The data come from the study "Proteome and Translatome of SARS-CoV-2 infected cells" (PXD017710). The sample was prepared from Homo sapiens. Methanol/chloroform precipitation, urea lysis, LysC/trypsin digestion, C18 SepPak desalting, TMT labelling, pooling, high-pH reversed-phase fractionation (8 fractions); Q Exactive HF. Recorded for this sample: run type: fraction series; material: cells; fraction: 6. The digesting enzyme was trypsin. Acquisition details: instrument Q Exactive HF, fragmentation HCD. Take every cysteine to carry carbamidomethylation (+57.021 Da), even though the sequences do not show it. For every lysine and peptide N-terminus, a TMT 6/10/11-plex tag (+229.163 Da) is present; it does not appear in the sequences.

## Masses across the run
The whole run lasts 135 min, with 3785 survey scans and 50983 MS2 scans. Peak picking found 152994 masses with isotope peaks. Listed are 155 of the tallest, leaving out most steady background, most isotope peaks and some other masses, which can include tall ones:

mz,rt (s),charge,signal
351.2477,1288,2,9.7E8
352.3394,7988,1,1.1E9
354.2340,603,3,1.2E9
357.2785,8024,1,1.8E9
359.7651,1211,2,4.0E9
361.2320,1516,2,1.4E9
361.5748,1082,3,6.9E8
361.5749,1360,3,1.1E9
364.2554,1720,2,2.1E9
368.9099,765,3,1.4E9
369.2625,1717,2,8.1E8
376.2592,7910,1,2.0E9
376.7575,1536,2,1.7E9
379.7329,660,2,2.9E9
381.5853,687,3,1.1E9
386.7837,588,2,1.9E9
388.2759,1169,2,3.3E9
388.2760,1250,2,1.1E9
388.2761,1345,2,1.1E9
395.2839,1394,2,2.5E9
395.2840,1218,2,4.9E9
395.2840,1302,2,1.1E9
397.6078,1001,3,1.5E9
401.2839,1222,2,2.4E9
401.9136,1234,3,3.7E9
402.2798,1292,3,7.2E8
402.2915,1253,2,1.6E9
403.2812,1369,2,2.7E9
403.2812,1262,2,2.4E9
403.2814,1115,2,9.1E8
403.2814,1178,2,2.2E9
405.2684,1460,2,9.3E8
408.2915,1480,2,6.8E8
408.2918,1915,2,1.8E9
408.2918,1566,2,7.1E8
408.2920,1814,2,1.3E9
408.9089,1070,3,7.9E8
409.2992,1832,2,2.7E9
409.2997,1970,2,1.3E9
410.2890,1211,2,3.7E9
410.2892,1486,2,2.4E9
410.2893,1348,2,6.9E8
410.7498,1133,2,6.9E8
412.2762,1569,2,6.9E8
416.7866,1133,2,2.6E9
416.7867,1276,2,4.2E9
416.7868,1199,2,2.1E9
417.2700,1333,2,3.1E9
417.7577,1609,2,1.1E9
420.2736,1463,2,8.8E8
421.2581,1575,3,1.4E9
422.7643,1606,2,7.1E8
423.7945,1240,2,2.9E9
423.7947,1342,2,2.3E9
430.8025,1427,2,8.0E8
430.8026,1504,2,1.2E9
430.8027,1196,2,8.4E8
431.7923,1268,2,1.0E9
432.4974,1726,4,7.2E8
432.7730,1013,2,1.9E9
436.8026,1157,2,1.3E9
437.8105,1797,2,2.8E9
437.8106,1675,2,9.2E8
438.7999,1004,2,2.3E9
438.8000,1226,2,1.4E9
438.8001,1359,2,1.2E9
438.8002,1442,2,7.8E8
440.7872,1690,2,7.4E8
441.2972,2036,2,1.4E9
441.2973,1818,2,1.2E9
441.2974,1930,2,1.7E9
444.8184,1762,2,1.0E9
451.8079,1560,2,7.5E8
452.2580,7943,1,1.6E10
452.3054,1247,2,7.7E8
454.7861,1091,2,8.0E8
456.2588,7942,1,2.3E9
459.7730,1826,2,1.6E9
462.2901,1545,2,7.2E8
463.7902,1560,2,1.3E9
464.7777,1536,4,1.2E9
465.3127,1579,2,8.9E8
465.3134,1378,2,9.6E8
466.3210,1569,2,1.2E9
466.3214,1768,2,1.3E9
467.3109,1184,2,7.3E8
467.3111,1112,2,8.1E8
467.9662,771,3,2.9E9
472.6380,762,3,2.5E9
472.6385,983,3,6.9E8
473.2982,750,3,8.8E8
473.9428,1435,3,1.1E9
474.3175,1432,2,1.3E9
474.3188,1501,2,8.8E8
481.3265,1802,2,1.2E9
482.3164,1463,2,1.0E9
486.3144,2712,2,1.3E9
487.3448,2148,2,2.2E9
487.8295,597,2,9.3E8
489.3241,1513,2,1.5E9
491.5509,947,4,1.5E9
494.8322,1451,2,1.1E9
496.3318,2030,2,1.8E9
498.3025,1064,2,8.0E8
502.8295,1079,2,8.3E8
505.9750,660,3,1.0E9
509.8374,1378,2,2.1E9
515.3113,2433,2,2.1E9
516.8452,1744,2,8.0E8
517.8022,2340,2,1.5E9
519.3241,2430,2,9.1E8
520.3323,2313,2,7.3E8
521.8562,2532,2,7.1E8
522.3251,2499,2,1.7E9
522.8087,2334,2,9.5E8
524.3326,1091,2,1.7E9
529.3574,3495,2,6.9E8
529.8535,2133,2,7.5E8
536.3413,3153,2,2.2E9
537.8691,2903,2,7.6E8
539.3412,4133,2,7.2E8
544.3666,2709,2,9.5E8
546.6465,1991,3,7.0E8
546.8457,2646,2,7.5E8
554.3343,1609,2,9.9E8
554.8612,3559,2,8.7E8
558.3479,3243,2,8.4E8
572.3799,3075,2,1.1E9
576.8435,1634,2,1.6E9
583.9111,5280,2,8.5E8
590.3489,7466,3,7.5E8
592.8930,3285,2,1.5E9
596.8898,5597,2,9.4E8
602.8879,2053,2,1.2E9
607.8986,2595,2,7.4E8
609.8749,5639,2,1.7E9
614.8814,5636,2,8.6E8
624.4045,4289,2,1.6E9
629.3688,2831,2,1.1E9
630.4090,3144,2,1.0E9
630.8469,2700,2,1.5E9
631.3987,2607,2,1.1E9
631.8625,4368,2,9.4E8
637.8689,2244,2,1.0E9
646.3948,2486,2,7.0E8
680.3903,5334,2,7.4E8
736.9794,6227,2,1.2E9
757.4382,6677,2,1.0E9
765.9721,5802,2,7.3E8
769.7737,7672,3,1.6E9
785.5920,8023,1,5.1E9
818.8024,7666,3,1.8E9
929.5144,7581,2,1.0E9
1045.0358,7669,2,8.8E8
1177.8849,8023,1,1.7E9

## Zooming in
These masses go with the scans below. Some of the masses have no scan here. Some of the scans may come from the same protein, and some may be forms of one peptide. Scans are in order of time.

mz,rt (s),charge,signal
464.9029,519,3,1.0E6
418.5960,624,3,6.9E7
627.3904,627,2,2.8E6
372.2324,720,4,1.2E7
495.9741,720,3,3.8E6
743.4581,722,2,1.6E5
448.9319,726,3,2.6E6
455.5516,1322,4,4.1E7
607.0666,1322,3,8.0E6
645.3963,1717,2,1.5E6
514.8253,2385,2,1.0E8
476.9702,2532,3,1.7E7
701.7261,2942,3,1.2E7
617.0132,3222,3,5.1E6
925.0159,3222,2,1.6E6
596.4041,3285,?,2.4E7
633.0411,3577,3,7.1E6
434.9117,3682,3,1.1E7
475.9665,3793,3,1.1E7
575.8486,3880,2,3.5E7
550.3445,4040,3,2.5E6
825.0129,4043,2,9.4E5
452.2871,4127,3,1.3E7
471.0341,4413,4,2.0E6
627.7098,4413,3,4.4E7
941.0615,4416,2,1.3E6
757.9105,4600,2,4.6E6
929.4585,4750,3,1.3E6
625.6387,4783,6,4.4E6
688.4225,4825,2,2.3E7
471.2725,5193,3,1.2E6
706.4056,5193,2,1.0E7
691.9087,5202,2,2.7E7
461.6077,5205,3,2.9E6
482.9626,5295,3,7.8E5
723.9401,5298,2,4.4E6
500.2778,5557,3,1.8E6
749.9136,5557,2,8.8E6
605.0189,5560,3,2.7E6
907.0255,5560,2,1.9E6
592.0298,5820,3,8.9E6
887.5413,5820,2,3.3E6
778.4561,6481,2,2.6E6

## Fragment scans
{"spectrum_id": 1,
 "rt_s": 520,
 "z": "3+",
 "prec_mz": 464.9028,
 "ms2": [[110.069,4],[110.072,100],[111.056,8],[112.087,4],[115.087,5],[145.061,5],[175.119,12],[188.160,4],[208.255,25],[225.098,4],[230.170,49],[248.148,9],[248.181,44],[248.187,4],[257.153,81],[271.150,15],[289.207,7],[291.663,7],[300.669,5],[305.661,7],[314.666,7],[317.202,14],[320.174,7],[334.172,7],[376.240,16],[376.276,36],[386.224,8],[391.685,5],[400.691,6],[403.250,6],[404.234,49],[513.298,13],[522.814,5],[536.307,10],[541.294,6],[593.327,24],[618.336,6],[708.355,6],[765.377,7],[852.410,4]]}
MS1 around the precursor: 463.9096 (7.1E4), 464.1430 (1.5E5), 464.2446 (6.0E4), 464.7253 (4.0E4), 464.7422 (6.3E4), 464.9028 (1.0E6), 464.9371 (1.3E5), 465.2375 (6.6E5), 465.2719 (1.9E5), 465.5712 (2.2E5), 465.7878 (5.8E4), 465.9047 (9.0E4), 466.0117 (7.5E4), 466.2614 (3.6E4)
Proposed sequence: SSHSGN(deam)GCK
Conf.: very strong, 99%
Fragment assignments:
376.276,y_1
536.307,y_2
593.327,y_3
708.355,y_4
765.377,y_5
852.410,y_6
317.202,b_1
404.234,b_2
541.294,b_3
271.150,b_3²⁺
314.666,b_4²⁺
400.691,b_6²⁺
386.224,b_2-H2O
305.661,b_4-H2O²⁺
334.172,b_5-H2O²⁺
391.685,b_6-H2O²⁺
289.207,a_1
376.240,a_2
513.298,a_3
145.061,int SG
225.098,int SH
110.072,immonium H
230.170,cleaved tag

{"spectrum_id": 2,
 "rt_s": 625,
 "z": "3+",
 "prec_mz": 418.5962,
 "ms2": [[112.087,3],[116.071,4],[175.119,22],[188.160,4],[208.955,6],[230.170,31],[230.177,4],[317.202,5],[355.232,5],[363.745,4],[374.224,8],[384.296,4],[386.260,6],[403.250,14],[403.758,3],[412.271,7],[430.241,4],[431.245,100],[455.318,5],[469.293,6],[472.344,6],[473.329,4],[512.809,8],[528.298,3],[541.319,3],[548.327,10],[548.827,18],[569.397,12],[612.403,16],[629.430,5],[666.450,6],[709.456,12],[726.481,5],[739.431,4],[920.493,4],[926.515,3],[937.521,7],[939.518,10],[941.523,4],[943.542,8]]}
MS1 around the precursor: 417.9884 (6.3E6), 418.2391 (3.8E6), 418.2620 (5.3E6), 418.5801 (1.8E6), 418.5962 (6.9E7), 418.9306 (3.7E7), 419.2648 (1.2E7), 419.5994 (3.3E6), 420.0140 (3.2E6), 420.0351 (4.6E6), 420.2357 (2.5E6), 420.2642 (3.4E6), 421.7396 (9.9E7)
Proposed sequence: SGGPPPKR
Conf.: very strong, 99%
Fragment assignments:
175.119,y_1
629.430,y_3
726.481,y_4
363.745,y_4²⁺
412.271,y_5²⁺
469.293,y_7²⁺
317.202,b_1
374.224,b_2
431.245,b_3
528.298,b_4
612.403,y_3-NH3
709.456,y_4-NH3
355.232,y_4-NH3²⁺
403.758,y_5-NH3²⁺
403.250,a_3
455.318,int PK
112.087,immonium R-NH3
230.170,cleaved tag

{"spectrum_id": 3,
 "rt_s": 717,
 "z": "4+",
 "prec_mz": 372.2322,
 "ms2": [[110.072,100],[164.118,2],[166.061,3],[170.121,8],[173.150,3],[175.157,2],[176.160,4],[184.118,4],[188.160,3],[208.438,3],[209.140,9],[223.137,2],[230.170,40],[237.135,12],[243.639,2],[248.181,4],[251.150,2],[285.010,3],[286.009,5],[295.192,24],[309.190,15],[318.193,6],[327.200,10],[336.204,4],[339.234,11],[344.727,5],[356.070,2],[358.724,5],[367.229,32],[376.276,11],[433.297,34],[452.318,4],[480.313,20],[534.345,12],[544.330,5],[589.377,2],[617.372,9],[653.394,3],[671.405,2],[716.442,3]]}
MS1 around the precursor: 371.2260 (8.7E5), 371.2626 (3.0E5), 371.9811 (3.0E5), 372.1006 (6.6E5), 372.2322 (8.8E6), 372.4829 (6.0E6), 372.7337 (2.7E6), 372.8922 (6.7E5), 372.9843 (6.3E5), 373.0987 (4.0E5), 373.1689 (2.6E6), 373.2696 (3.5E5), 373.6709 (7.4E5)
Proposed sequence: HLHVVHTGK
Conf.: very strong, 99%
Fragment assignments:
376.276,y_1
433.297,y_2
534.345,y_3
671.405,y_4
336.204,y_4²⁺
367.229,b_1
184.118,b_1²⁺
480.313,b_2
617.372,b_3
309.190,b_3²⁺
716.442,b_4
358.724,b_4²⁺
318.193,b_6³⁺
653.394,y_4-H2O
327.200,y_4-H2O²⁺
339.234,a_1
452.318,a_2
589.377,a_3
209.140,int HV-CO
237.135,int HV
251.150,int LH
110.072,immonium H
230.170,cleaved tag

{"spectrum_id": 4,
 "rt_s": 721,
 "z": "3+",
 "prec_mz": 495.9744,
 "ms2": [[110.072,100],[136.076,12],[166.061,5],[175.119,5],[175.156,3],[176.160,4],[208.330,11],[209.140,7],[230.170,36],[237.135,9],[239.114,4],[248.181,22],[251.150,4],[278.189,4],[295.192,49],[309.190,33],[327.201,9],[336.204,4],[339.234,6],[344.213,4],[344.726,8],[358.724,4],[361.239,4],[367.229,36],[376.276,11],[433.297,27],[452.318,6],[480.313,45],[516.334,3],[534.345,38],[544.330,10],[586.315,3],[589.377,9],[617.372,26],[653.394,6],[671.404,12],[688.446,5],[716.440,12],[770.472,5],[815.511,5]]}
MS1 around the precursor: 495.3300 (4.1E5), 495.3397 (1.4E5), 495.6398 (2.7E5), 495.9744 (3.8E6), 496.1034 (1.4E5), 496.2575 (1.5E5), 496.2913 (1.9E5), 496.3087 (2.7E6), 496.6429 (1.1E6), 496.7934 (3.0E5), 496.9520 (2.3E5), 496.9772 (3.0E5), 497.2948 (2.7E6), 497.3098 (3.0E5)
The same neutral mass as scan 3, in a different charge state and at about the same time. Shared peaks include that scan's b_3²⁺, b_4, b_4²⁺, y_1, y_2, y_3, y_4 and y_4²⁺.
Proposed sequence: HLHVVHTGK
Conf.: very strong, 99%
Fragment assignments:
376.276,y_1
433.297,y_2
534.345,y_3
671.404,y_4
336.204,y_4²⁺
770.472,y_5
367.229,b_1
480.313,b_2
617.372,b_3
309.190,b_3²⁺
716.440,b_4
358.724,b_4²⁺
815.511,b_5
516.334,y_3-H2O
653.394,y_4-H2O
327.201,y_4-H2O²⁺
339.234,a_1
452.318,a_2
589.377,a_3
688.446,a_4
209.140,int HV-CO
237.135,int HV
239.114,int HT
251.150,int LH
110.072,immonium H
230.170,cleaved tag

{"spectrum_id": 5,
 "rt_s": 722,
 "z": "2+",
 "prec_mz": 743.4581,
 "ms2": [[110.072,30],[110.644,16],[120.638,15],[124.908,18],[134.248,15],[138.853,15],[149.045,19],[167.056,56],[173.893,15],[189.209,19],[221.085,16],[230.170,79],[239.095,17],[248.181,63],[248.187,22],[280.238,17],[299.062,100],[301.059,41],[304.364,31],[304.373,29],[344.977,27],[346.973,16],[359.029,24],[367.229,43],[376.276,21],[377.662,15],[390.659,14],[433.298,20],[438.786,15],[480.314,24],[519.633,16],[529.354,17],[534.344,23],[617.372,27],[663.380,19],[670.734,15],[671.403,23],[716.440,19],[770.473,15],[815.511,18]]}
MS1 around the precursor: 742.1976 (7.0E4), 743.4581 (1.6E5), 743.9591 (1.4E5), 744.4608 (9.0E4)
Same neutral mass as scan 4, in a different charge state and at about the same time. Recurring here: that scan's b_3, b_4, b_5, y_1, y_2, y_3, y_4 and y_5.
Proposed sequence: HLHVVHTGK
Conf.: very strong, 99%
Fragment assignments:
376.276,y_1
433.298,y_2
534.344,y_3
671.403,y_4
770.473,y_5
367.229,b_1
480.314,b_2
617.372,b_3
716.440,b_4
815.511,b_5
110.072,immonium H
230.170,cleaved tag

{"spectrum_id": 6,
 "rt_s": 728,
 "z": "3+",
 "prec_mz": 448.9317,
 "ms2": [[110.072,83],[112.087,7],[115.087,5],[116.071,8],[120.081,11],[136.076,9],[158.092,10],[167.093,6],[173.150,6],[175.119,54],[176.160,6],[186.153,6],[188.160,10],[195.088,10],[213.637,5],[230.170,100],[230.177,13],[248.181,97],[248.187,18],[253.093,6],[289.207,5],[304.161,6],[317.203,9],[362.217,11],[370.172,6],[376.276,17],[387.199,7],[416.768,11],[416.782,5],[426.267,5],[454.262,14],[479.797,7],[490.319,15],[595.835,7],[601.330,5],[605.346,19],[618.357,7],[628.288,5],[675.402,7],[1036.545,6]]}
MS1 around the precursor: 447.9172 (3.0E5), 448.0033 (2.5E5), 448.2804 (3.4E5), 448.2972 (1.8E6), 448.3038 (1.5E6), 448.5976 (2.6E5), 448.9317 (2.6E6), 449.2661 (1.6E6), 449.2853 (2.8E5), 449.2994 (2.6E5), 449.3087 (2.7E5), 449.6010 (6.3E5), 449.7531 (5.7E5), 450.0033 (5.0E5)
Proposed sequence: SHFKPDR
Conf.: strong, 95%
Fragment assignments:
175.119,y_1
387.199,y_3
317.203,b_1
454.262,b_2
601.330,b_3
479.797,b_4²⁺
158.092,y_1-NH3
370.172,y_3-NH3
289.207,a_1
426.267,a_2
110.072,immonium H
112.087,immonium R-NH3
120.081,immonium F
230.170,cleaved tag

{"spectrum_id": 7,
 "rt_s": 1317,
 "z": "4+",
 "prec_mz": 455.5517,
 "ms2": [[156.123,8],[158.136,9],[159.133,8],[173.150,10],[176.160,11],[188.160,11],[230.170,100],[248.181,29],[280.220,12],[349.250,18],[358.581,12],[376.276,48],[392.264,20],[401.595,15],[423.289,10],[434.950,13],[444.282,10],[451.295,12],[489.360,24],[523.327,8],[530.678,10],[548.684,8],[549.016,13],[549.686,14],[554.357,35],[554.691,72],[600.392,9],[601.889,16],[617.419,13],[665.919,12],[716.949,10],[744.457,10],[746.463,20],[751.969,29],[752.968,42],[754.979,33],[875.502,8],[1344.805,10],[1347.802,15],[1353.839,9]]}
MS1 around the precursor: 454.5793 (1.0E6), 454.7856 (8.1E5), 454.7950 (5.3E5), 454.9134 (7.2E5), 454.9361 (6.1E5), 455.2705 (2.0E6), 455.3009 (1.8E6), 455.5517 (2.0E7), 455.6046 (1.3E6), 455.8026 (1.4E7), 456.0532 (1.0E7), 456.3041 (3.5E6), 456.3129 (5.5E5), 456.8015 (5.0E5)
Proposed sequence: KKEEQLK
Conf.: very strong, 99%
Fragment assignments:
376.276,y_1
489.360,y_2
617.419,y_3
746.463,y_4
875.502,y_5
358.581,b_3³⁺
601.889,b_4²⁺
401.595,b_4³⁺
665.919,b_5²⁺
444.282,b_5³⁺
600.392,y_3-NH3
451.295,parent-NH3⁴⁺
230.170,cleaved tag

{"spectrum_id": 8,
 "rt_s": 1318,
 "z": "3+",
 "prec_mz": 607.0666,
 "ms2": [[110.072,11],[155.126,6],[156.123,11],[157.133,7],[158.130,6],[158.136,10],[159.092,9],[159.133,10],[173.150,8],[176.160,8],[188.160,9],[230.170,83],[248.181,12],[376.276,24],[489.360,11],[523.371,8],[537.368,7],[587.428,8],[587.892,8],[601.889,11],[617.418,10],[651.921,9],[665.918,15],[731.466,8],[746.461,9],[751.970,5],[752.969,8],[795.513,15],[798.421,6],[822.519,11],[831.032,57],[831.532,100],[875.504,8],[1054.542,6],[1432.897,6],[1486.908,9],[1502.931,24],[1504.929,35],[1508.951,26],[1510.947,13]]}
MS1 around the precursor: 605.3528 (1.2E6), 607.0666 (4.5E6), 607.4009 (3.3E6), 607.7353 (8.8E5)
Same neutral mass as scan 7, in a different charge state and at about the same time. Recurring here: that scan's b_4²⁺, b_5²⁺, y_1, y_2, y_3, y_4 and y_5.
Proposed sequence: KKEEQLK
Conf.: very strong, 99%
Fragment assignments:
376.276,y_1
489.360,y_2
617.418,y_3
746.461,y_4
875.504,y_5
587.428,b_1
537.368,b_3²⁺
601.889,b_4²⁺
665.918,b_5²⁺
230.170,cleaved tag

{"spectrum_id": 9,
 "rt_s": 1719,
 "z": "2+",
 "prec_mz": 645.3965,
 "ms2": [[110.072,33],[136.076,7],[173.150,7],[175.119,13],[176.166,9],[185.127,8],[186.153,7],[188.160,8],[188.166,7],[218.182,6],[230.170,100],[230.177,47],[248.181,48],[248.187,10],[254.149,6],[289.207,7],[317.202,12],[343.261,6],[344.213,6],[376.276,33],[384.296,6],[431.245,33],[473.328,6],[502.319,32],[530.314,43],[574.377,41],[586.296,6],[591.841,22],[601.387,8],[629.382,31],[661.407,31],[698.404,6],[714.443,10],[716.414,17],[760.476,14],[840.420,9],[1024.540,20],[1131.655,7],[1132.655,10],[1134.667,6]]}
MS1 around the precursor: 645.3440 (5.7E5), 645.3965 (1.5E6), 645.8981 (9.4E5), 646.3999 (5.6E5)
Proposed sequence: SNVVSPTK
Conf.: very strong, 99%
Fragment assignments:
376.276,y_1
574.377,y_3
661.407,y_4
760.476,y_5
317.202,b_1
431.245,b_2
530.314,b_3
629.382,b_4
716.414,b_5
698.404,b_5-H2O
289.207,a_1
502.319,a_3
601.387,a_4
230.170,cleaved tag

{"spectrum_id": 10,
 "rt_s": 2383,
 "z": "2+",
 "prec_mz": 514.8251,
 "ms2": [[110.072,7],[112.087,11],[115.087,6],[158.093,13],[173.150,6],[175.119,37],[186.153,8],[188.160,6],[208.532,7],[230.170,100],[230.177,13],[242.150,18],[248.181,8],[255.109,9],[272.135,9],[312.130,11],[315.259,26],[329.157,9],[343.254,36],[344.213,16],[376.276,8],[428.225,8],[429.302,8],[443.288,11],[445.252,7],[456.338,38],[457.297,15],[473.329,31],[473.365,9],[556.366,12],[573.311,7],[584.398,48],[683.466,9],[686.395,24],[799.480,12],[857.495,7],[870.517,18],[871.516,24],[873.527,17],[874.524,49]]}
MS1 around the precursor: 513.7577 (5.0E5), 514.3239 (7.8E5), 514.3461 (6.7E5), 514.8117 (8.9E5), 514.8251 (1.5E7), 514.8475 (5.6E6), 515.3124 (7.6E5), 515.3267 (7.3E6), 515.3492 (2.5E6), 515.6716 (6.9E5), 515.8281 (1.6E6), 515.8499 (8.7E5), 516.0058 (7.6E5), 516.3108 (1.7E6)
Proposed sequence: IIQVGNR
Conf.: weak, 50%
Competing matches: ILQVGNR [weak, 50%]
Fragment assignments, assuming the first:
175.119,y_1
445.252,y_4
573.311,y_5
686.395,y_6
343.254,b_1
456.338,b_2
584.398,b_3
683.466,b_4
158.093,y_1-NH3
272.135,y_2-NH3
329.157,y_3-NH3
428.225,y_4-NH3
315.259,a_1
112.087,immonium R-NH3
230.170,cleaved tag

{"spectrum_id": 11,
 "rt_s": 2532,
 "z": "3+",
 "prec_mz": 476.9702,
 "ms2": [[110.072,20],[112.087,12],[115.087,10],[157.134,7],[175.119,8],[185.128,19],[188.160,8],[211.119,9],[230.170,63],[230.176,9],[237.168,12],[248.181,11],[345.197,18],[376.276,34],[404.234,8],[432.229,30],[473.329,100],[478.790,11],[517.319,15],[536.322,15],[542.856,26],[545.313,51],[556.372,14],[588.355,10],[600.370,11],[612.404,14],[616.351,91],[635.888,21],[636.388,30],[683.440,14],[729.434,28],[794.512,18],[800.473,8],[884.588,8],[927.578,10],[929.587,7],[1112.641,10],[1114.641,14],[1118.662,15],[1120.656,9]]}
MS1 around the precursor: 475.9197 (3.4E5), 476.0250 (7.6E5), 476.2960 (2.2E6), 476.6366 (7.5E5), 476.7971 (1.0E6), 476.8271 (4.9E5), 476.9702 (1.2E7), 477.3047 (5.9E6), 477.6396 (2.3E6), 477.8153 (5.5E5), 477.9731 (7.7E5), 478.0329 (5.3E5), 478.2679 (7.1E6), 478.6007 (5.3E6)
Proposed sequence: DSLALARPK
Conf.: very strong, 99%
Fragment assignments:
376.276,y_1
473.329,y_2
237.168,y_2²⁺
884.588,y_6
542.856,y_8²⁺
345.197,b_1
432.229,b_2
545.313,b_3
616.351,b_4
729.434,b_5
800.473,b_6
478.790,b_7²⁺
612.404,y_3-NH3
683.440,y_4-NH3
404.234,a_2
517.319,a_3
588.355,a_4
157.134,int LA-CO
185.128,int LA
112.087,immonium R-NH3
230.170,cleaved tag

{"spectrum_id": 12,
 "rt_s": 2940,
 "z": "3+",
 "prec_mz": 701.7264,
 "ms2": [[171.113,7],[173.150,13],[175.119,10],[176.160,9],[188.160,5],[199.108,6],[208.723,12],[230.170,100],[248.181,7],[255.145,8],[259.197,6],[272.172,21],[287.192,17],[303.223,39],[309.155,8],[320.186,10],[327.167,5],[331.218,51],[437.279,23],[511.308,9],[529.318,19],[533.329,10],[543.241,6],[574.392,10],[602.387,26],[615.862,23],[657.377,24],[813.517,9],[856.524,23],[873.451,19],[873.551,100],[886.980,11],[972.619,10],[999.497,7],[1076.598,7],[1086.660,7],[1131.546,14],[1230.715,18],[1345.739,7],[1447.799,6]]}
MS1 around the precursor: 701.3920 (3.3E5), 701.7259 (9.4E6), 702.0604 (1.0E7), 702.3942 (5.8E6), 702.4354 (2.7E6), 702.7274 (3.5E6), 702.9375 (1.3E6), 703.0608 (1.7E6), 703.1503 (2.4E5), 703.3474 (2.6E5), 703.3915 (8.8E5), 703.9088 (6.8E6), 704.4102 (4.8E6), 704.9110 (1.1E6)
Proposed sequence: TPTQTN(deam)GSNVPFKPR
Conf.: very strong, 99%
Fragment assignments:
175.119,y_1
272.172,y_2
873.551,y_5
437.279,y_5²⁺
972.619,y_6
1086.660,y_7
1230.715,y_9
615.862,y_9²⁺
1345.739,y_10
886.980,y_14²⁺
331.218,b_1
529.318,b_3
657.377,b_4
873.451,b_6
1131.546,b_9
255.145,y_2-NH3
856.524,y_5-NH3
511.308,b_3-H2O
999.497,b_8-H2O
303.223,a_1
171.113,int PT-CO
199.108,int PT
309.155,int PTQ-H2O
327.167,int PTQ
543.241,int PTQTN(deam)
602.387,int PFK
230.170,cleaved tag

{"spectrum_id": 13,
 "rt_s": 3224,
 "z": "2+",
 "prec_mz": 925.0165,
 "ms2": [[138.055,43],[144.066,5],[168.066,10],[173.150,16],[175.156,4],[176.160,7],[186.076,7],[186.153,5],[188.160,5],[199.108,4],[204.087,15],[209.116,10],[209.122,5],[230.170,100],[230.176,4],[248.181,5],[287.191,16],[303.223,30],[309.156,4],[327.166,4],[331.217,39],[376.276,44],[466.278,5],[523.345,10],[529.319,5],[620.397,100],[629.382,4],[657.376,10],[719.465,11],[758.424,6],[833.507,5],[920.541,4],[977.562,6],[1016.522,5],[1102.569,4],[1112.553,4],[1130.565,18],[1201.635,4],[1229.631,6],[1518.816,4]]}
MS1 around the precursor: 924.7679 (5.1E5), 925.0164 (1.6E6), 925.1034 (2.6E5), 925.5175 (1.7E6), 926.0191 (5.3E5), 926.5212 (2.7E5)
Relative to scan 12, the neutral mass is about 254.14 Da lighter. Recurring here: scan 12's b_1, b_3 and b_4.
Proposed sequence: TPTQTNGSNVPFK
Conf.: very strong, 99%
Fragment assignments:
376.276,y_1
523.345,y_2
620.397,y_3
719.465,y_4
833.507,y_5
920.541,y_6
977.562,y_7
1518.816,y_12
331.217,b_1
529.319,b_3
657.376,b_4
758.424,b_5
1016.522,b_8
1130.565,b_9
1229.631,b_10
1112.553,b_9-H2O
303.223,a_1
629.382,a_4
1102.569,a_9
1201.635,a_10
199.108,int PT
309.156,int PTQ-H2O
327.166,int PTQ
230.170,cleaved tag

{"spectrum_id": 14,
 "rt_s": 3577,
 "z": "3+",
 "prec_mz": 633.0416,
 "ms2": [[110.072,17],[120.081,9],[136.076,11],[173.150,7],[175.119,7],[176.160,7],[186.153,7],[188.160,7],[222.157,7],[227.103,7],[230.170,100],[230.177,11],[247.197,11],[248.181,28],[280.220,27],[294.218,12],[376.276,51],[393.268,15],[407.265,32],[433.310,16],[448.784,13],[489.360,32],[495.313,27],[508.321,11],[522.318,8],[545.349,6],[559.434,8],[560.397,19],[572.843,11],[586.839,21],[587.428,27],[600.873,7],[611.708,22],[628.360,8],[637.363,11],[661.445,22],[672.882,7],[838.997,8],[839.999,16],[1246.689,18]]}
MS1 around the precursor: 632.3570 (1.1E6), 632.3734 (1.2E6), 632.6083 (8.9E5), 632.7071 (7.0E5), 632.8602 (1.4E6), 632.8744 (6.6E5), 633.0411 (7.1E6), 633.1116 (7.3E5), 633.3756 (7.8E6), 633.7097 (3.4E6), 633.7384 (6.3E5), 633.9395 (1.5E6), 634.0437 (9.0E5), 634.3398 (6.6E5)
Proposed sequence: KPEM(ox)FETAIK
Conf.: very strong, 99%
Fragment assignments:
376.276,y_1
489.360,y_2
560.397,y_3
661.445,y_4
587.428,b_1
294.218,b_1²⁺
407.265,b_3²⁺
1246.689,y_9-CH4SO
559.434,a_1
611.708,parent-CH4SO³⁺
120.081,immonium F
230.170,cleaved tag

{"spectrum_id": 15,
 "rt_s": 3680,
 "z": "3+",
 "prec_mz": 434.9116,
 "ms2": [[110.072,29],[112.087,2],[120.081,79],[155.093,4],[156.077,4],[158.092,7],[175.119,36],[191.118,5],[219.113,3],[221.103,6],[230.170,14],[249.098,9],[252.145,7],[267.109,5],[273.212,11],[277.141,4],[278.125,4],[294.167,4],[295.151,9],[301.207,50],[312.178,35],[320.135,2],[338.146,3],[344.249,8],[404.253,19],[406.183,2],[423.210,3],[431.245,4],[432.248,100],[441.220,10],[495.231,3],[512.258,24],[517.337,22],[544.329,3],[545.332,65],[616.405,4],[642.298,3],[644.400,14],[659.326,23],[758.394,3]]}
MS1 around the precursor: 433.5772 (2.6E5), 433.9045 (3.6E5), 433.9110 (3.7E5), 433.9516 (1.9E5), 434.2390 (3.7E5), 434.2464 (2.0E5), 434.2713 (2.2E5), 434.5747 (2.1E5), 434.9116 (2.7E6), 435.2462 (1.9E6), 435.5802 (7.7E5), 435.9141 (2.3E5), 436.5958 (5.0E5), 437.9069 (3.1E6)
Proposed sequence: AMLVFAEHR
Conf.: very strong, 99%
Fragment assignments:
175.119,y_1
312.178,y_2
441.220,y_3
512.258,y_4
659.326,y_5
758.394,y_6
301.207,b_1
432.248,b_2
545.332,b_3
644.400,b_4
158.092,y_1-NH3
294.167,y_2-H2O
295.151,y_2-NH3
423.210,y_3-H2O
495.231,y_4-NH3
642.298,y_5-NH3
273.212,a_1
404.253,a_2
517.337,a_3
616.405,a_4
191.118,int FA-CO
219.113,int FA
249.098,int EH-H2O
267.109,int EH
320.135,int AEH-H2O
338.146,int AEH
110.072,immonium H
112.087,immonium R-NH3
120.081,immonium F
230.170,cleaved tag

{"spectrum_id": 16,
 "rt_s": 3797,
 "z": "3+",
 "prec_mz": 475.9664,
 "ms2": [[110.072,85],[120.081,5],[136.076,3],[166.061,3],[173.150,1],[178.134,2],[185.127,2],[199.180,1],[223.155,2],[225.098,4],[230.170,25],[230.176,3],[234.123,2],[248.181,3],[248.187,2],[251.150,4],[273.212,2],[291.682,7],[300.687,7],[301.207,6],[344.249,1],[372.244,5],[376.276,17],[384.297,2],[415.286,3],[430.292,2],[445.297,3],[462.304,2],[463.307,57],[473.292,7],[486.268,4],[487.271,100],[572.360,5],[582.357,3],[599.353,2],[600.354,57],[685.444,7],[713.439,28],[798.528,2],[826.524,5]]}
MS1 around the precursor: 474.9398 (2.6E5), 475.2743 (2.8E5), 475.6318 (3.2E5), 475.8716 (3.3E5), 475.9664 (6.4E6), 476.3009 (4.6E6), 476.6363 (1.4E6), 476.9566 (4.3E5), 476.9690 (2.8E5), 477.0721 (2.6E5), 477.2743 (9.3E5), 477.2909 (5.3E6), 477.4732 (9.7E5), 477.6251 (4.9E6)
Proposed sequence: AADLLLHSK
Conf.: very strong, 99%
Fragment assignments:
376.276,y_1
463.307,y_2
300.687,y_3²⁺
301.207,b_1
372.244,b_2
487.271,b_3
600.354,b_4
713.439,b_5
826.524,b_6
445.297,y_2-H2O
223.155,y_2-H2O²⁺
582.357,y_3-H2O
291.682,y_3-H2O²⁺
473.292,b_7-H2O²⁺
273.212,a_1
344.249,a_2
572.360,a_4
685.444,a_5
798.528,a_6
225.098,int HS
251.150,int LH
110.072,immonium H
230.170,cleaved tag

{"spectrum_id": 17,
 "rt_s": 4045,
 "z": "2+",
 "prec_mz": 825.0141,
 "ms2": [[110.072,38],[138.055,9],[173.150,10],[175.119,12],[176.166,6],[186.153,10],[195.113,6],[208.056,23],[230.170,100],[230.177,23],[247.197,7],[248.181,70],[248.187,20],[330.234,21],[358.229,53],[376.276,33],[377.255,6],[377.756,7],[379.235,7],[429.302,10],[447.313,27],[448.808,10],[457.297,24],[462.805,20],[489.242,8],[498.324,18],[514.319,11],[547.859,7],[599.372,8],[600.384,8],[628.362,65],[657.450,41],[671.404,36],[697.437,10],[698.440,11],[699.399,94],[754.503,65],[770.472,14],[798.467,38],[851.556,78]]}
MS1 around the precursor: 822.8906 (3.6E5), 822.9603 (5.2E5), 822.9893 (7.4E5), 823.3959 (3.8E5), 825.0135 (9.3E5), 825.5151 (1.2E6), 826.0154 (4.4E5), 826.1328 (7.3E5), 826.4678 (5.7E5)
Proposed sequence: QVGNAVPPPLAK
Conf.: very strong, 99%
Fragment assignments:
376.276,y_1
447.313,y_2
657.450,y_4
754.503,y_5
851.556,y_6
358.229,b_1
457.297,b_2
514.319,b_3
628.362,b_4
699.399,b_5
798.467,b_6
330.234,a_1
429.302,a_2
671.404,a_5
770.472,a_6
195.113,int PP
379.235,int PPLA
230.170,cleaved tag

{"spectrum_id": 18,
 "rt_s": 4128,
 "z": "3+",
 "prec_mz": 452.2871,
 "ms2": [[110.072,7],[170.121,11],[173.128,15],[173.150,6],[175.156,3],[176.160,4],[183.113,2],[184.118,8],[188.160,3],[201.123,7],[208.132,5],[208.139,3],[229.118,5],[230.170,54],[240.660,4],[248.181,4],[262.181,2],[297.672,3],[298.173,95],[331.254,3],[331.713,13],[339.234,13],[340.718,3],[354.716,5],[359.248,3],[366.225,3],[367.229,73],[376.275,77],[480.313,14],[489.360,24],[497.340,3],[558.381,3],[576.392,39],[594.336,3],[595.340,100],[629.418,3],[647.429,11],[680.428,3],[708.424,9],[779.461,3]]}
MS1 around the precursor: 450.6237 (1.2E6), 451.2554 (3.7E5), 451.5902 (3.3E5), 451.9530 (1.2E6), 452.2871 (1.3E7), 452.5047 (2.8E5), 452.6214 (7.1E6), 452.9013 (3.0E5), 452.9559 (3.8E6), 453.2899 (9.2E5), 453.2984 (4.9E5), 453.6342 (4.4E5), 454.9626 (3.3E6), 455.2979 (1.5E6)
Proposed sequence: HLDLASLK
Conf.: very strong, 99%
Fragment assignments:
376.275,y_1
489.360,y_2
576.392,y_3
647.429,y_4
367.229,b_1
184.118,b_1²⁺
480.313,b_2
240.660,b_2²⁺
595.340,b_3
298.173,b_3²⁺
708.424,b_4
354.716,b_4²⁺
779.461,b_5
359.248,y_1-NH3
558.381,y_3-H2O
629.418,y_4-H2O
339.234,a_1
680.428,a_4
173.128,int SL-CO
183.113,int SL-H2O
201.123,int SL
229.118,int LD
110.072,immonium H
230.170,cleaved tag

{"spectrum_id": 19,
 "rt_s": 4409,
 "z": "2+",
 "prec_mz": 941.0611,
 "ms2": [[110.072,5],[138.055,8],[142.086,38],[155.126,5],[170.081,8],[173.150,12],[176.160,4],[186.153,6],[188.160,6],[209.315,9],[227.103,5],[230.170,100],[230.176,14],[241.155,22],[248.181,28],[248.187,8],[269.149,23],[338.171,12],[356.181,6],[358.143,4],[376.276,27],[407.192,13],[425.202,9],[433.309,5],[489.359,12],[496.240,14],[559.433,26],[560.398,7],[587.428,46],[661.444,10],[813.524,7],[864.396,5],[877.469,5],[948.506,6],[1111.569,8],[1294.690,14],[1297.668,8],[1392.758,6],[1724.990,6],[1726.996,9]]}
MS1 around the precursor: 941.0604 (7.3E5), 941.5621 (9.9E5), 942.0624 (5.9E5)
Compared with scan 14, this peptide measures about 16.00 Da lighter. Recurring here: that scan's b_1, y_1, y_2, y_3 and y_4.
Proposed sequence: KPEMFETAIK
Conf.: very strong, 99%
Fragment assignments:
376.276,y_1
489.359,y_2
560.398,y_3
661.444,y_4
1294.690,y_9
587.428,b_1
813.524,b_3
1392.758,b_8
559.433,a_1
358.143,int PEM
230.170,cleaved tag

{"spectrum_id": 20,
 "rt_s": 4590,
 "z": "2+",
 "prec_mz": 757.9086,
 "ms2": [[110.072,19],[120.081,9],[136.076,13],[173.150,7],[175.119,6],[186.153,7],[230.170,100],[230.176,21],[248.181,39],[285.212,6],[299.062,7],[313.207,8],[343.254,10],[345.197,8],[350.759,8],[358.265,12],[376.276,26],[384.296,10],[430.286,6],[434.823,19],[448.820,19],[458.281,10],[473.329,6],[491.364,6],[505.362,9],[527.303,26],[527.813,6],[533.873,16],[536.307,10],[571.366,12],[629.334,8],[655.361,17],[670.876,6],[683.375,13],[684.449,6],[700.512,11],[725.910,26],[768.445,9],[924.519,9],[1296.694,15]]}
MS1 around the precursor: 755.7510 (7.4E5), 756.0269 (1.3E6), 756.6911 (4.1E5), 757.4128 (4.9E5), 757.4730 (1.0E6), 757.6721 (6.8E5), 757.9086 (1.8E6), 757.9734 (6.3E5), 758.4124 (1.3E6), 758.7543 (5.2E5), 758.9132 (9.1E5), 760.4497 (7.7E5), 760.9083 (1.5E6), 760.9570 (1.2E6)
Proposed sequence: M(ox)VDQLFCK
Conf.: strong, 90%
Fragment assignments:
376.276,y_1
536.307,y_2
683.375,y_3
924.519,y_5
358.265,y_1-H2O
527.303,b_3-CH4SO
655.361,b_4-CH4SO
768.445,b_5-CH4SO
725.910,parent-CH4SO²⁺
120.081,immonium F
230.170,cleaved tag

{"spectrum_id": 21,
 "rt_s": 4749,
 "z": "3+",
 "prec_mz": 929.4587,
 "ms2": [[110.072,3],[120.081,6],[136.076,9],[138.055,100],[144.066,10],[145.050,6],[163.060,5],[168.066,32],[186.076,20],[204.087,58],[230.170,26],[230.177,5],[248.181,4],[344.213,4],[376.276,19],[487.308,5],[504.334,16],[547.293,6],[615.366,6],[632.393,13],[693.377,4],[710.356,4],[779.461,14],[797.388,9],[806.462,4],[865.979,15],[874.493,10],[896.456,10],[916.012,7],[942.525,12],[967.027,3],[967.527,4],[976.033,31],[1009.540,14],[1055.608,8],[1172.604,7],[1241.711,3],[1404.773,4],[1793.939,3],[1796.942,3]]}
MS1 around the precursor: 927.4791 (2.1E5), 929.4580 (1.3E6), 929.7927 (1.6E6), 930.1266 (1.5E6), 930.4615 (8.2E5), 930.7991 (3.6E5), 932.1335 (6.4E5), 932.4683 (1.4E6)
Proposed sequence: NYSVLYFQQK, glycosylated (about 1038 Da of glycan, composition uncertain)
Conf.: strong, 90%
Fragment assignments:
376.276,y_1
504.334,y_2
632.393,y_3
779.461,y_4
942.525,y_5
1055.608,y_6
1241.711,y_8
1404.773,y_9
344.213,b_1
693.377,b_4
806.462,b_5
487.308,y_2-NH3
615.366,y_3-NH3
138.055,HexNAc fragment oxonium
144.066,HexNAc fragment oxonium
168.066,HexNAc-2H2O oxonium
186.076,HexNAc-H2O oxonium
204.087,HexNAc oxonium
874.493,Y0²⁺
976.033,Y1²⁺
120.081,immonium F
136.076,immonium Y
230.170,cleaved tag

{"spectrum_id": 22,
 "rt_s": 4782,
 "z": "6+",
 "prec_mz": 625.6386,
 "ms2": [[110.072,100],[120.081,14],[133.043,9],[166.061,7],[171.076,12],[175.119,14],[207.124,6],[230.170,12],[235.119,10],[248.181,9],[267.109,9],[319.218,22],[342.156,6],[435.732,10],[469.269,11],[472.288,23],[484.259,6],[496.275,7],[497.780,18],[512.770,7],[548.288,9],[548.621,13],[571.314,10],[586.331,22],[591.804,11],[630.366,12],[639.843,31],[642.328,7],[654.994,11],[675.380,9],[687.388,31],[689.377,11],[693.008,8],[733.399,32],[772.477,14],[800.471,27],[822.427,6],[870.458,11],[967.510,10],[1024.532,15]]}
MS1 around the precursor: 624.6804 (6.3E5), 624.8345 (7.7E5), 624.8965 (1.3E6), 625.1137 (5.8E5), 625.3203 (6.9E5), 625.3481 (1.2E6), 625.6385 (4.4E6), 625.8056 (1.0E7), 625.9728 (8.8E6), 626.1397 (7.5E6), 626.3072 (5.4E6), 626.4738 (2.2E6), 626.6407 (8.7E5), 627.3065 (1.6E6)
Proposed sequence: GLTEGLHGFHVHEFGDNTAGCTSAGPHFNPLSR
Conf.: very strong, 99%
Fragment assignments:
175.119,y_1
472.288,y_4
586.331,y_5
733.399,y_6
870.458,y_7
435.732,y_7²⁺
967.510,y_8
484.259,y_8²⁺
1024.532,y_9
512.770,y_9²⁺
548.288,y_10²⁺
591.804,y_11²⁺
642.328,y_12²⁺
630.366,b_4
687.388,b_5
800.471,b_6
469.269,b_7²⁺
497.780,b_8²⁺
571.314,b_9²⁺
639.843,b_10²⁺
689.377,b_11²⁺
822.427,b_13²⁺
548.621,b_13³⁺
654.994,b_16³⁺
693.008,b_17³⁺
772.477,a_6
207.124,int PH-CO
235.119,int PH
267.109,int HE
342.156,int HGF
110.072,immonium H
120.081,immonium F
133.043,immonium C(cam)
230.170,cleaved tag

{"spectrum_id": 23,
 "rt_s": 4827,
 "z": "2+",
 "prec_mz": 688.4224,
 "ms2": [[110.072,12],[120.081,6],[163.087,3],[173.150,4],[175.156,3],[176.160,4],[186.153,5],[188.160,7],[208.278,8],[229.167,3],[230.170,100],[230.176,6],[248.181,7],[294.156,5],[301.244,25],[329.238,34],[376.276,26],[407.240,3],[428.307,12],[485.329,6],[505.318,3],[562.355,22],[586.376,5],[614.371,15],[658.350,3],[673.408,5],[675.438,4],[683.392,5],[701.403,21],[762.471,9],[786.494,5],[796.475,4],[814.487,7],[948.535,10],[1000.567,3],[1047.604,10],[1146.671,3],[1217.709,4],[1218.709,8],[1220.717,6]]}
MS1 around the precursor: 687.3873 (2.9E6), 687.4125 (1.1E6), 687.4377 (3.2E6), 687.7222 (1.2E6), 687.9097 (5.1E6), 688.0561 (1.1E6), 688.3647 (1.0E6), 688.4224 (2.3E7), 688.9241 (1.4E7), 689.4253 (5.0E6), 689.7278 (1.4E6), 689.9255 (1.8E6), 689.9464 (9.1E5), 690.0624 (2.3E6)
Proposed sequence: VVGESIWK
Conf.: very strong, 99%
Fragment assignments:
376.276,y_1
562.355,y_2
675.438,y_3
762.471,y_4
948.535,y_6
1047.604,y_7
329.238,b_1
428.307,b_2
485.329,b_3
614.371,b_4
701.403,b_5
814.487,b_6
1000.567,b_7
683.392,b_5-H2O
796.475,b_6-H2O
301.244,a_1
586.376,a_4
673.408,a_5
786.494,a_6
230.170,cleaved tag

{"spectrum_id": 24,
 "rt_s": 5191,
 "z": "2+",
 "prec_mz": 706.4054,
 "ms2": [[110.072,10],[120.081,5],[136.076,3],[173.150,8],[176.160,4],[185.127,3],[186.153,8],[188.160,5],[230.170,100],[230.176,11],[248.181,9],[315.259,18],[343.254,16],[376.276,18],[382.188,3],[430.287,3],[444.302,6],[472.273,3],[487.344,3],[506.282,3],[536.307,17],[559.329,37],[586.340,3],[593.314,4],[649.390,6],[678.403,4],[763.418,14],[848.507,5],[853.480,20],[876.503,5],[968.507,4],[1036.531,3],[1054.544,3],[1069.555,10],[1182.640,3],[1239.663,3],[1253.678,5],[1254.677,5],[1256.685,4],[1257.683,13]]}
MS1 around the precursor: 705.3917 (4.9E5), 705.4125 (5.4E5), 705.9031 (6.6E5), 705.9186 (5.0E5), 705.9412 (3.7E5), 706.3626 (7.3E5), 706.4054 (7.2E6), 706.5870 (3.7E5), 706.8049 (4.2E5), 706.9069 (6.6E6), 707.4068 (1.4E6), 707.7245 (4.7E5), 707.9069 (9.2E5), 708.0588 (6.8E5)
Proposed sequence: LTDFGLCK
Conf.: strong, 90%
Competing matches: ITDFGLCK [very weak, 5%]
Fragment assignments, assuming the first:
376.276,y_1
536.307,y_2
649.390,y_3
853.480,y_5
968.507,y_6
1069.555,y_7
343.254,b_1
444.302,b_2
559.329,b_3
763.418,b_5
876.503,b_6
1036.531,b_7
315.259,a_1
848.507,a_6
120.081,immonium F
230.170,cleaved tag

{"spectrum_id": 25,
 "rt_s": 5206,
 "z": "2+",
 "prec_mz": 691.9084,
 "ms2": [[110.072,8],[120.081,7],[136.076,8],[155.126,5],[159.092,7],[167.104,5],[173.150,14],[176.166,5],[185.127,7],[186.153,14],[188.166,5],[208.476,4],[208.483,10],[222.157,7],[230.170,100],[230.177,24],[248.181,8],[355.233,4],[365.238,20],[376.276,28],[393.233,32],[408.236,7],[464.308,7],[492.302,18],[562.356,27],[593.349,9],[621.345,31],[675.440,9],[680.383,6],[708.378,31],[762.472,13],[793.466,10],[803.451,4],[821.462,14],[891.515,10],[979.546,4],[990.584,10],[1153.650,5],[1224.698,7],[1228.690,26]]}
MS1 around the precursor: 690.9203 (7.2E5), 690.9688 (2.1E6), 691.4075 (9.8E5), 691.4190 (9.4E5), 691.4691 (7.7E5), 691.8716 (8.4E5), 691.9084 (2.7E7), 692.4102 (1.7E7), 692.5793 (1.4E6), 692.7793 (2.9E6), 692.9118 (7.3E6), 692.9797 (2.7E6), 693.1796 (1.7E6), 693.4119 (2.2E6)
Proposed sequence: YVESLWK
Conf.: very strong, 99%
Fragment assignments:
376.276,y_1
562.356,y_2
675.440,y_3
762.472,y_4
891.515,y_5
990.584,y_6
393.233,b_1
492.302,b_2
621.345,b_3
708.378,b_4
821.462,b_5
803.451,b_5-H2O
365.238,a_1
464.308,a_2
593.349,a_3
680.383,a_4
793.466,a_5
136.076,immonium Y
159.092,immonium W
230.170,cleaved tag

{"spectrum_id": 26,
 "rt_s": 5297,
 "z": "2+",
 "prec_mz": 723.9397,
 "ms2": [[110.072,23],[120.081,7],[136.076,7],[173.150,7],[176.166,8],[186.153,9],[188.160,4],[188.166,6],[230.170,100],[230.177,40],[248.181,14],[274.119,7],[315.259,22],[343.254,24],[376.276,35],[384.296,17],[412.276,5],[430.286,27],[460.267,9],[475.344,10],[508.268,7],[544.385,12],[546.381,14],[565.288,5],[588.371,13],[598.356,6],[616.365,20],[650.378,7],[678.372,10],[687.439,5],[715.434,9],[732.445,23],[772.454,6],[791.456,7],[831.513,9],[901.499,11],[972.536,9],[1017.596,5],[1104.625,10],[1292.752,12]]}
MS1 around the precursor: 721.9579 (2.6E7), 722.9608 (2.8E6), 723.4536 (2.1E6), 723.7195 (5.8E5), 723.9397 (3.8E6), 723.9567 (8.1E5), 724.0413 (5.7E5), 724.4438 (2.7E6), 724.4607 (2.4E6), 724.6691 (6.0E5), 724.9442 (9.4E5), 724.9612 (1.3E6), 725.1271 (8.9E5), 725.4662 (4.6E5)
Proposed sequence: ISWVGEAVK
Conf.: very strong, 99%
Fragment assignments:
376.276,y_1
475.344,y_2
546.381,y_3
732.445,y_5
831.513,y_6
1017.596,y_7
1104.625,y_8
343.254,b_1
430.286,b_2
616.365,b_3
715.434,b_4
772.454,b_5
901.499,b_6
972.536,b_7
412.276,b_2-H2O
598.356,b_3-H2O
315.259,a_1
588.371,a_3
687.439,a_4
274.119,int SW
230.170,cleaved tag

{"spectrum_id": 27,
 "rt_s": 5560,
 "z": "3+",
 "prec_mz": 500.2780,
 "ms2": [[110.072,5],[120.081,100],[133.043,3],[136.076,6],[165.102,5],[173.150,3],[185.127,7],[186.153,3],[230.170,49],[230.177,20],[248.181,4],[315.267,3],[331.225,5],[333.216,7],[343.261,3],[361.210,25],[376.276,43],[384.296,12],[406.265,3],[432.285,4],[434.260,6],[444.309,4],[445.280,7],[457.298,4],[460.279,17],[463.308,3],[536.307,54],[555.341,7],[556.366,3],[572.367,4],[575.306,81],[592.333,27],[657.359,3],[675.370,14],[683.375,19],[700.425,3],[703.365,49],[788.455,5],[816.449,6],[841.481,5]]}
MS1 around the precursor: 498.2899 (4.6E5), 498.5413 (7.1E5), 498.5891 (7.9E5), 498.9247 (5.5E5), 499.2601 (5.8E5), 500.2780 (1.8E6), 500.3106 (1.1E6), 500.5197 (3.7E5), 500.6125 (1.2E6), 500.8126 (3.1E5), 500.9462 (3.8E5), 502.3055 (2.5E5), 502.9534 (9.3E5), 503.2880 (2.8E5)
Compared with scan 20, the neutral mass is about 15.99 Da lighter. The peaks in common include scan 20's y_1, y_2 and y_3.
Proposed sequence: MVDQLFCK
Conf.: very strong, 99%
Fragment assignments:
376.276,y_1
536.307,y_2
683.375,y_3
361.210,b_1
460.279,b_2
575.306,b_3
703.365,b_4
816.449,b_5
333.216,a_1
432.285,a_2
675.370,a_4
788.455,a_5
120.081,immonium F
133.043,immonium C(cam)
230.170,cleaved tag

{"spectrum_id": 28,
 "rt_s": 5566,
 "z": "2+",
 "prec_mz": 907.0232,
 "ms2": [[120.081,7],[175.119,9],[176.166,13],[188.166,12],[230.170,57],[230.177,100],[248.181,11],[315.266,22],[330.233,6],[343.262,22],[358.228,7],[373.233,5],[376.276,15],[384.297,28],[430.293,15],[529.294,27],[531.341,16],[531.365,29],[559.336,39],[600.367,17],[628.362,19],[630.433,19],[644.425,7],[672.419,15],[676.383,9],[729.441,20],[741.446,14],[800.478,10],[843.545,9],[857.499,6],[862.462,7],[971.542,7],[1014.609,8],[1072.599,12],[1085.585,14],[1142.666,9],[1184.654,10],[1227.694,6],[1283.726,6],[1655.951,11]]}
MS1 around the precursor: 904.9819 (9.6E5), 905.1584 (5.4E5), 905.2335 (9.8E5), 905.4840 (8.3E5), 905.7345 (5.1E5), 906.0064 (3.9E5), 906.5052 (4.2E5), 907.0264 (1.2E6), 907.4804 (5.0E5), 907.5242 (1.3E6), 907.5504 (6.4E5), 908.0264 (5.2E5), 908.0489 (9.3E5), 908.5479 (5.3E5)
Proposed sequence: QGNVLPLWGNEK
Conf.: very strong, 99%
Fragment assignments:
376.276,y_1
676.383,y_4
862.462,y_5
1072.599,y_7
358.228,b_1
529.294,b_3
628.362,b_4
741.446,b_5
330.233,a_1
600.367,a_4
230.170,cleaved tag

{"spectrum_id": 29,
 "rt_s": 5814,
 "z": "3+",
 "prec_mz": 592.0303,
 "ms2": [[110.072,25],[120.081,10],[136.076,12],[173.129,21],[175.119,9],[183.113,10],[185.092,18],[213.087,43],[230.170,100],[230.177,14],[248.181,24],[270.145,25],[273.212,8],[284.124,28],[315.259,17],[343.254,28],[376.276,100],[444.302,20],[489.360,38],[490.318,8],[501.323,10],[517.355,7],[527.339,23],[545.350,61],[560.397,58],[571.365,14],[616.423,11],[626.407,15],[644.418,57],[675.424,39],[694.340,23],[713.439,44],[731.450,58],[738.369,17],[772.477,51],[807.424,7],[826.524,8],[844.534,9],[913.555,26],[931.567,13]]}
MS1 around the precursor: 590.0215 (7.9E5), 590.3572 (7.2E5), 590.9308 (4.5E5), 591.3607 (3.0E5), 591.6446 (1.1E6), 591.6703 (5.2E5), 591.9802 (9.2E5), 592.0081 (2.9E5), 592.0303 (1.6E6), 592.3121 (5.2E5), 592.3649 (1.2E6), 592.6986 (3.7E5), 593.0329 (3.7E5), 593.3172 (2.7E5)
Proposed sequence: ITTVSLSAPDALK
Conf.: very strong, 99%
Fragment assignments:
376.276,y_1
489.360,y_2
560.397,y_3
675.424,y_4
772.477,y_5
343.254,b_1
444.302,b_2
545.350,b_3
644.418,b_4
731.450,b_5
844.534,b_6
931.567,b_7
527.339,b_3-H2O
626.407,b_4-H2O
713.439,b_5-H2O
826.524,b_6-H2O
913.555,b_7-H2O
315.259,a_1
517.355,a_3
616.423,a_4
185.092,int PD-CO
213.087,int PD
284.124,int APD
230.170,cleaved tag

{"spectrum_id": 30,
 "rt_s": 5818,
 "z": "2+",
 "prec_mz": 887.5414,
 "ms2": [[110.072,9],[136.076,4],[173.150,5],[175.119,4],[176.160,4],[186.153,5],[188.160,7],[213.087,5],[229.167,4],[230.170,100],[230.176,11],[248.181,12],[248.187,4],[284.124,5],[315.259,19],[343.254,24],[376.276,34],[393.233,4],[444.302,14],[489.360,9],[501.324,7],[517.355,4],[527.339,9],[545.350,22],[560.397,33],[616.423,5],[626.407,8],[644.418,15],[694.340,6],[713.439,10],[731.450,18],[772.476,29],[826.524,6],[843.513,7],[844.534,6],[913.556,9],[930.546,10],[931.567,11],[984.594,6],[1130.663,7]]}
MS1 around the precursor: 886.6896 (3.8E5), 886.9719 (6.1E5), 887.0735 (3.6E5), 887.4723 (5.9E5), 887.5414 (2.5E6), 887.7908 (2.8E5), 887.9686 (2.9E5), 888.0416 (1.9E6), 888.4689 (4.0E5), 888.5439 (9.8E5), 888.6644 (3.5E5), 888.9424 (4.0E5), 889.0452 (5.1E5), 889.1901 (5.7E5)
The same neutral mass as scan 29, in a different charge state and at about the same time. The peaks in common include scan 29's b_4, b_5, b_6, b_7, y_1, y_2, y_3 and y_5.
Proposed sequence: ITTVSLSAPDALK
Conf.: very strong, 99%
Fragment assignments:
376.276,y_1
489.360,y_2
560.397,y_3
772.476,y_5
843.513,y_6
930.546,y_7
1130.663,y_9
343.254,b_1
444.302,b_2
545.350,b_3
644.418,b_4
731.450,b_5
844.534,b_6
931.567,b_7
527.339,b_3-H2O
626.407,b_4-H2O
713.439,b_5-H2O
826.524,b_6-H2O
913.556,b_7-H2O
984.594,b_8-H2O
315.259,a_1
517.355,a_3
616.423,a_4
213.087,int PD
284.124,int APD
230.170,cleaved tag

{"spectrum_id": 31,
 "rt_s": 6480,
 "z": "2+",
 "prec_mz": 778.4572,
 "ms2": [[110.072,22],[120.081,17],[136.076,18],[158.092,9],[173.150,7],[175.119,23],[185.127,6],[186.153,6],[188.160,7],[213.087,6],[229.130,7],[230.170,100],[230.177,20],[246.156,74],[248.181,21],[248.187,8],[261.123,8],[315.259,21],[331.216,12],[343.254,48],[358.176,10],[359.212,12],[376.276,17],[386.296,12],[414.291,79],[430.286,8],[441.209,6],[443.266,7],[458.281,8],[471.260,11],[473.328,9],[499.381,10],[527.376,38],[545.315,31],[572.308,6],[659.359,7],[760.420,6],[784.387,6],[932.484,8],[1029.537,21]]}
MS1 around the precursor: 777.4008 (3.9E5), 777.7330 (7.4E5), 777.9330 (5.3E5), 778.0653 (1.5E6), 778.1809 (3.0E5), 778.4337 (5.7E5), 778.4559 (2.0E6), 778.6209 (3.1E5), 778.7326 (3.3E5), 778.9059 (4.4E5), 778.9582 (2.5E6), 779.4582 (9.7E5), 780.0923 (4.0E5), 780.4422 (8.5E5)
Proposed sequence: LALPPYLTPDAR
Conf.: very strong, 99%
Fragment assignments:
175.119,y_1
246.156,y_2
932.484,y_8
1029.537,y_9
343.254,b_1
414.291,b_2
527.376,b_3
158.092,y_1-NH3
229.130,y_2-NH3
441.209,y_4-NH3
315.259,a_1
386.296,a_2
499.381,a_3
185.127,int AL
213.087,int PD
261.123,int PY
358.176,int PPY
471.260,int LPPY
572.308,int PPYLT
136.076,immonium Y
230.170,cleaved tag

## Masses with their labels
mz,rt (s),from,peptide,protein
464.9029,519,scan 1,SSHSGN(deam)GCK,SC5D
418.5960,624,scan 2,SGGPPPKR,RBMX
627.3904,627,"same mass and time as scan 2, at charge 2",SGGPPPKR,RBMX
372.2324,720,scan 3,HLHVVHTGK,SORL1
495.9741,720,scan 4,HLHVVHTGK,SORL1
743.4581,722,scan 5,HLHVVHTGK,SORL1
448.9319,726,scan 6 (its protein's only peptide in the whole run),SHFKPDR,SCRN3 (rests on one peptide)
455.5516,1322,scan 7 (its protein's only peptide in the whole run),KKEEQLK,SF3B6 (rests on one peptide)
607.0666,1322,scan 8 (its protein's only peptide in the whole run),KKEEQLK,SF3B6 (rests on one peptide)
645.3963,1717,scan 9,SNVVSPTK,LARP4
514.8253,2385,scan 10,IIQVGNR (I or L uncertain),GTF2I (or a close relative)
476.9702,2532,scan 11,DSLALARPK,SORL1
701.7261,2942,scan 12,TPTQTN(deam)GSNVPFKPR,GTF2I
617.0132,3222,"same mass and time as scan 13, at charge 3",TPTQTNGSNVPFK,GTF2I
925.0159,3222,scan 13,TPTQTNGSNVPFK,GTF2I
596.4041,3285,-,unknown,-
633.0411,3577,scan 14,KPEM(ox)FETAIK,GTF2I
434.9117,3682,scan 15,AMLVFAEHR,PRCP
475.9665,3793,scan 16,AADLLLHSK,SORL1
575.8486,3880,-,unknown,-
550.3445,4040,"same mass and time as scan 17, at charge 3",QVGNAVPPPLAK,DNMT1
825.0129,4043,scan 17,QVGNAVPPPLAK,DNMT1
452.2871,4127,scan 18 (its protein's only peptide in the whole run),HLDLASLK,RDH13 (rests on one peptide)
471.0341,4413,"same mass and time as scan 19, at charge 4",KPEMFETAIK,GTF2I
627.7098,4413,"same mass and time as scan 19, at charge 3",KPEMFETAIK,GTF2I
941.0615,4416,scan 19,KPEMFETAIK,GTF2I
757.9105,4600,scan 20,M(ox)VDQLFCK,GTF2I
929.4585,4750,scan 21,NYSVLYFQQK carrying about 1038 Da of N-glycan of unsettled composition,PRCP
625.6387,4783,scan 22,GLTEGLHGFHVHEFGDNTAGCTSAGPHFNPLSR,SOD1
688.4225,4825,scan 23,VVGESIWK,SORL1
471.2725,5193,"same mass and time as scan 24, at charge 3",LTDFGLCK,RPS6KB2 (or a close relative)
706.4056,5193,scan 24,LTDFGLCK,RPS6KB2 (or a close relative)
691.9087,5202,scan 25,YVESLWK,PLA2G4A
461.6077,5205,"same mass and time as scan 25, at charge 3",YVESLWK,PLA2G4A
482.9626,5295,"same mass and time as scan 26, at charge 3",ISWVGEAVK,DNMT1
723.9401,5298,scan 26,ISWVGEAVK,DNMT1
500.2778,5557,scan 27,MVDQLFCK,GTF2I
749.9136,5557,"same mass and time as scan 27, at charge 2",MVDQLFCK,GTF2I
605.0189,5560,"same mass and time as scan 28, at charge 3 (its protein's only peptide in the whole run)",QGNVLPLWGNEK,PRPF38B (rests on one peptide)
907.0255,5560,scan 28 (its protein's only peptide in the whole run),QGNVLPLWGNEK,PRPF38B (rests on one peptide)
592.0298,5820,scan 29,ITTVSLSAPDALK,SORL1
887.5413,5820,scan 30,ITTVSLSAPDALK,SORL1
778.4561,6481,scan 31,LALPPYLTPDAR,RPS6KB2

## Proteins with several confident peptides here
- Scans 3, 4, 5, 11, 16, 23, 29 and 30: 5 peptides of Sortilin-related receptor (SORL1, Q92673). These scans cover residues 123-131, 206-214, 1594-1601, 1937-1945 and 2019-2031 of its 2214 residues.
- Scans 10, 12, 13, 14, 19, 20 and 27: 5 peptides of General transcription factor II-I (GTF2I, P78347). These scans cover residues 469-476, 527-533, 703-717 and 807-816 of its 998 residues. 1 of the peptides could also come from a close relative.
- Scans 15 and 21: 2 peptides of Lysosomal Pro-X carboxypeptidase (PRCP, P42785). These scans cover residues 47-56 and 115-123 of its 496 residues.
- Scans 17 and 26: 2 peptides of DNA (cytosine-5)-methyltransferase 1 (DNMT1, P26358). These scans cover residues 731-739 and 1575-1586 of its 1616 residues.
- Scans 24 and 31: 2 peptides of Ribosomal protein S6 kinase beta-2 (RPS6KB2, Q9UBS0). These scans cover residues 210-217 and 286-297 of its 482 residues. 1 of the peptides could also come from a close relative.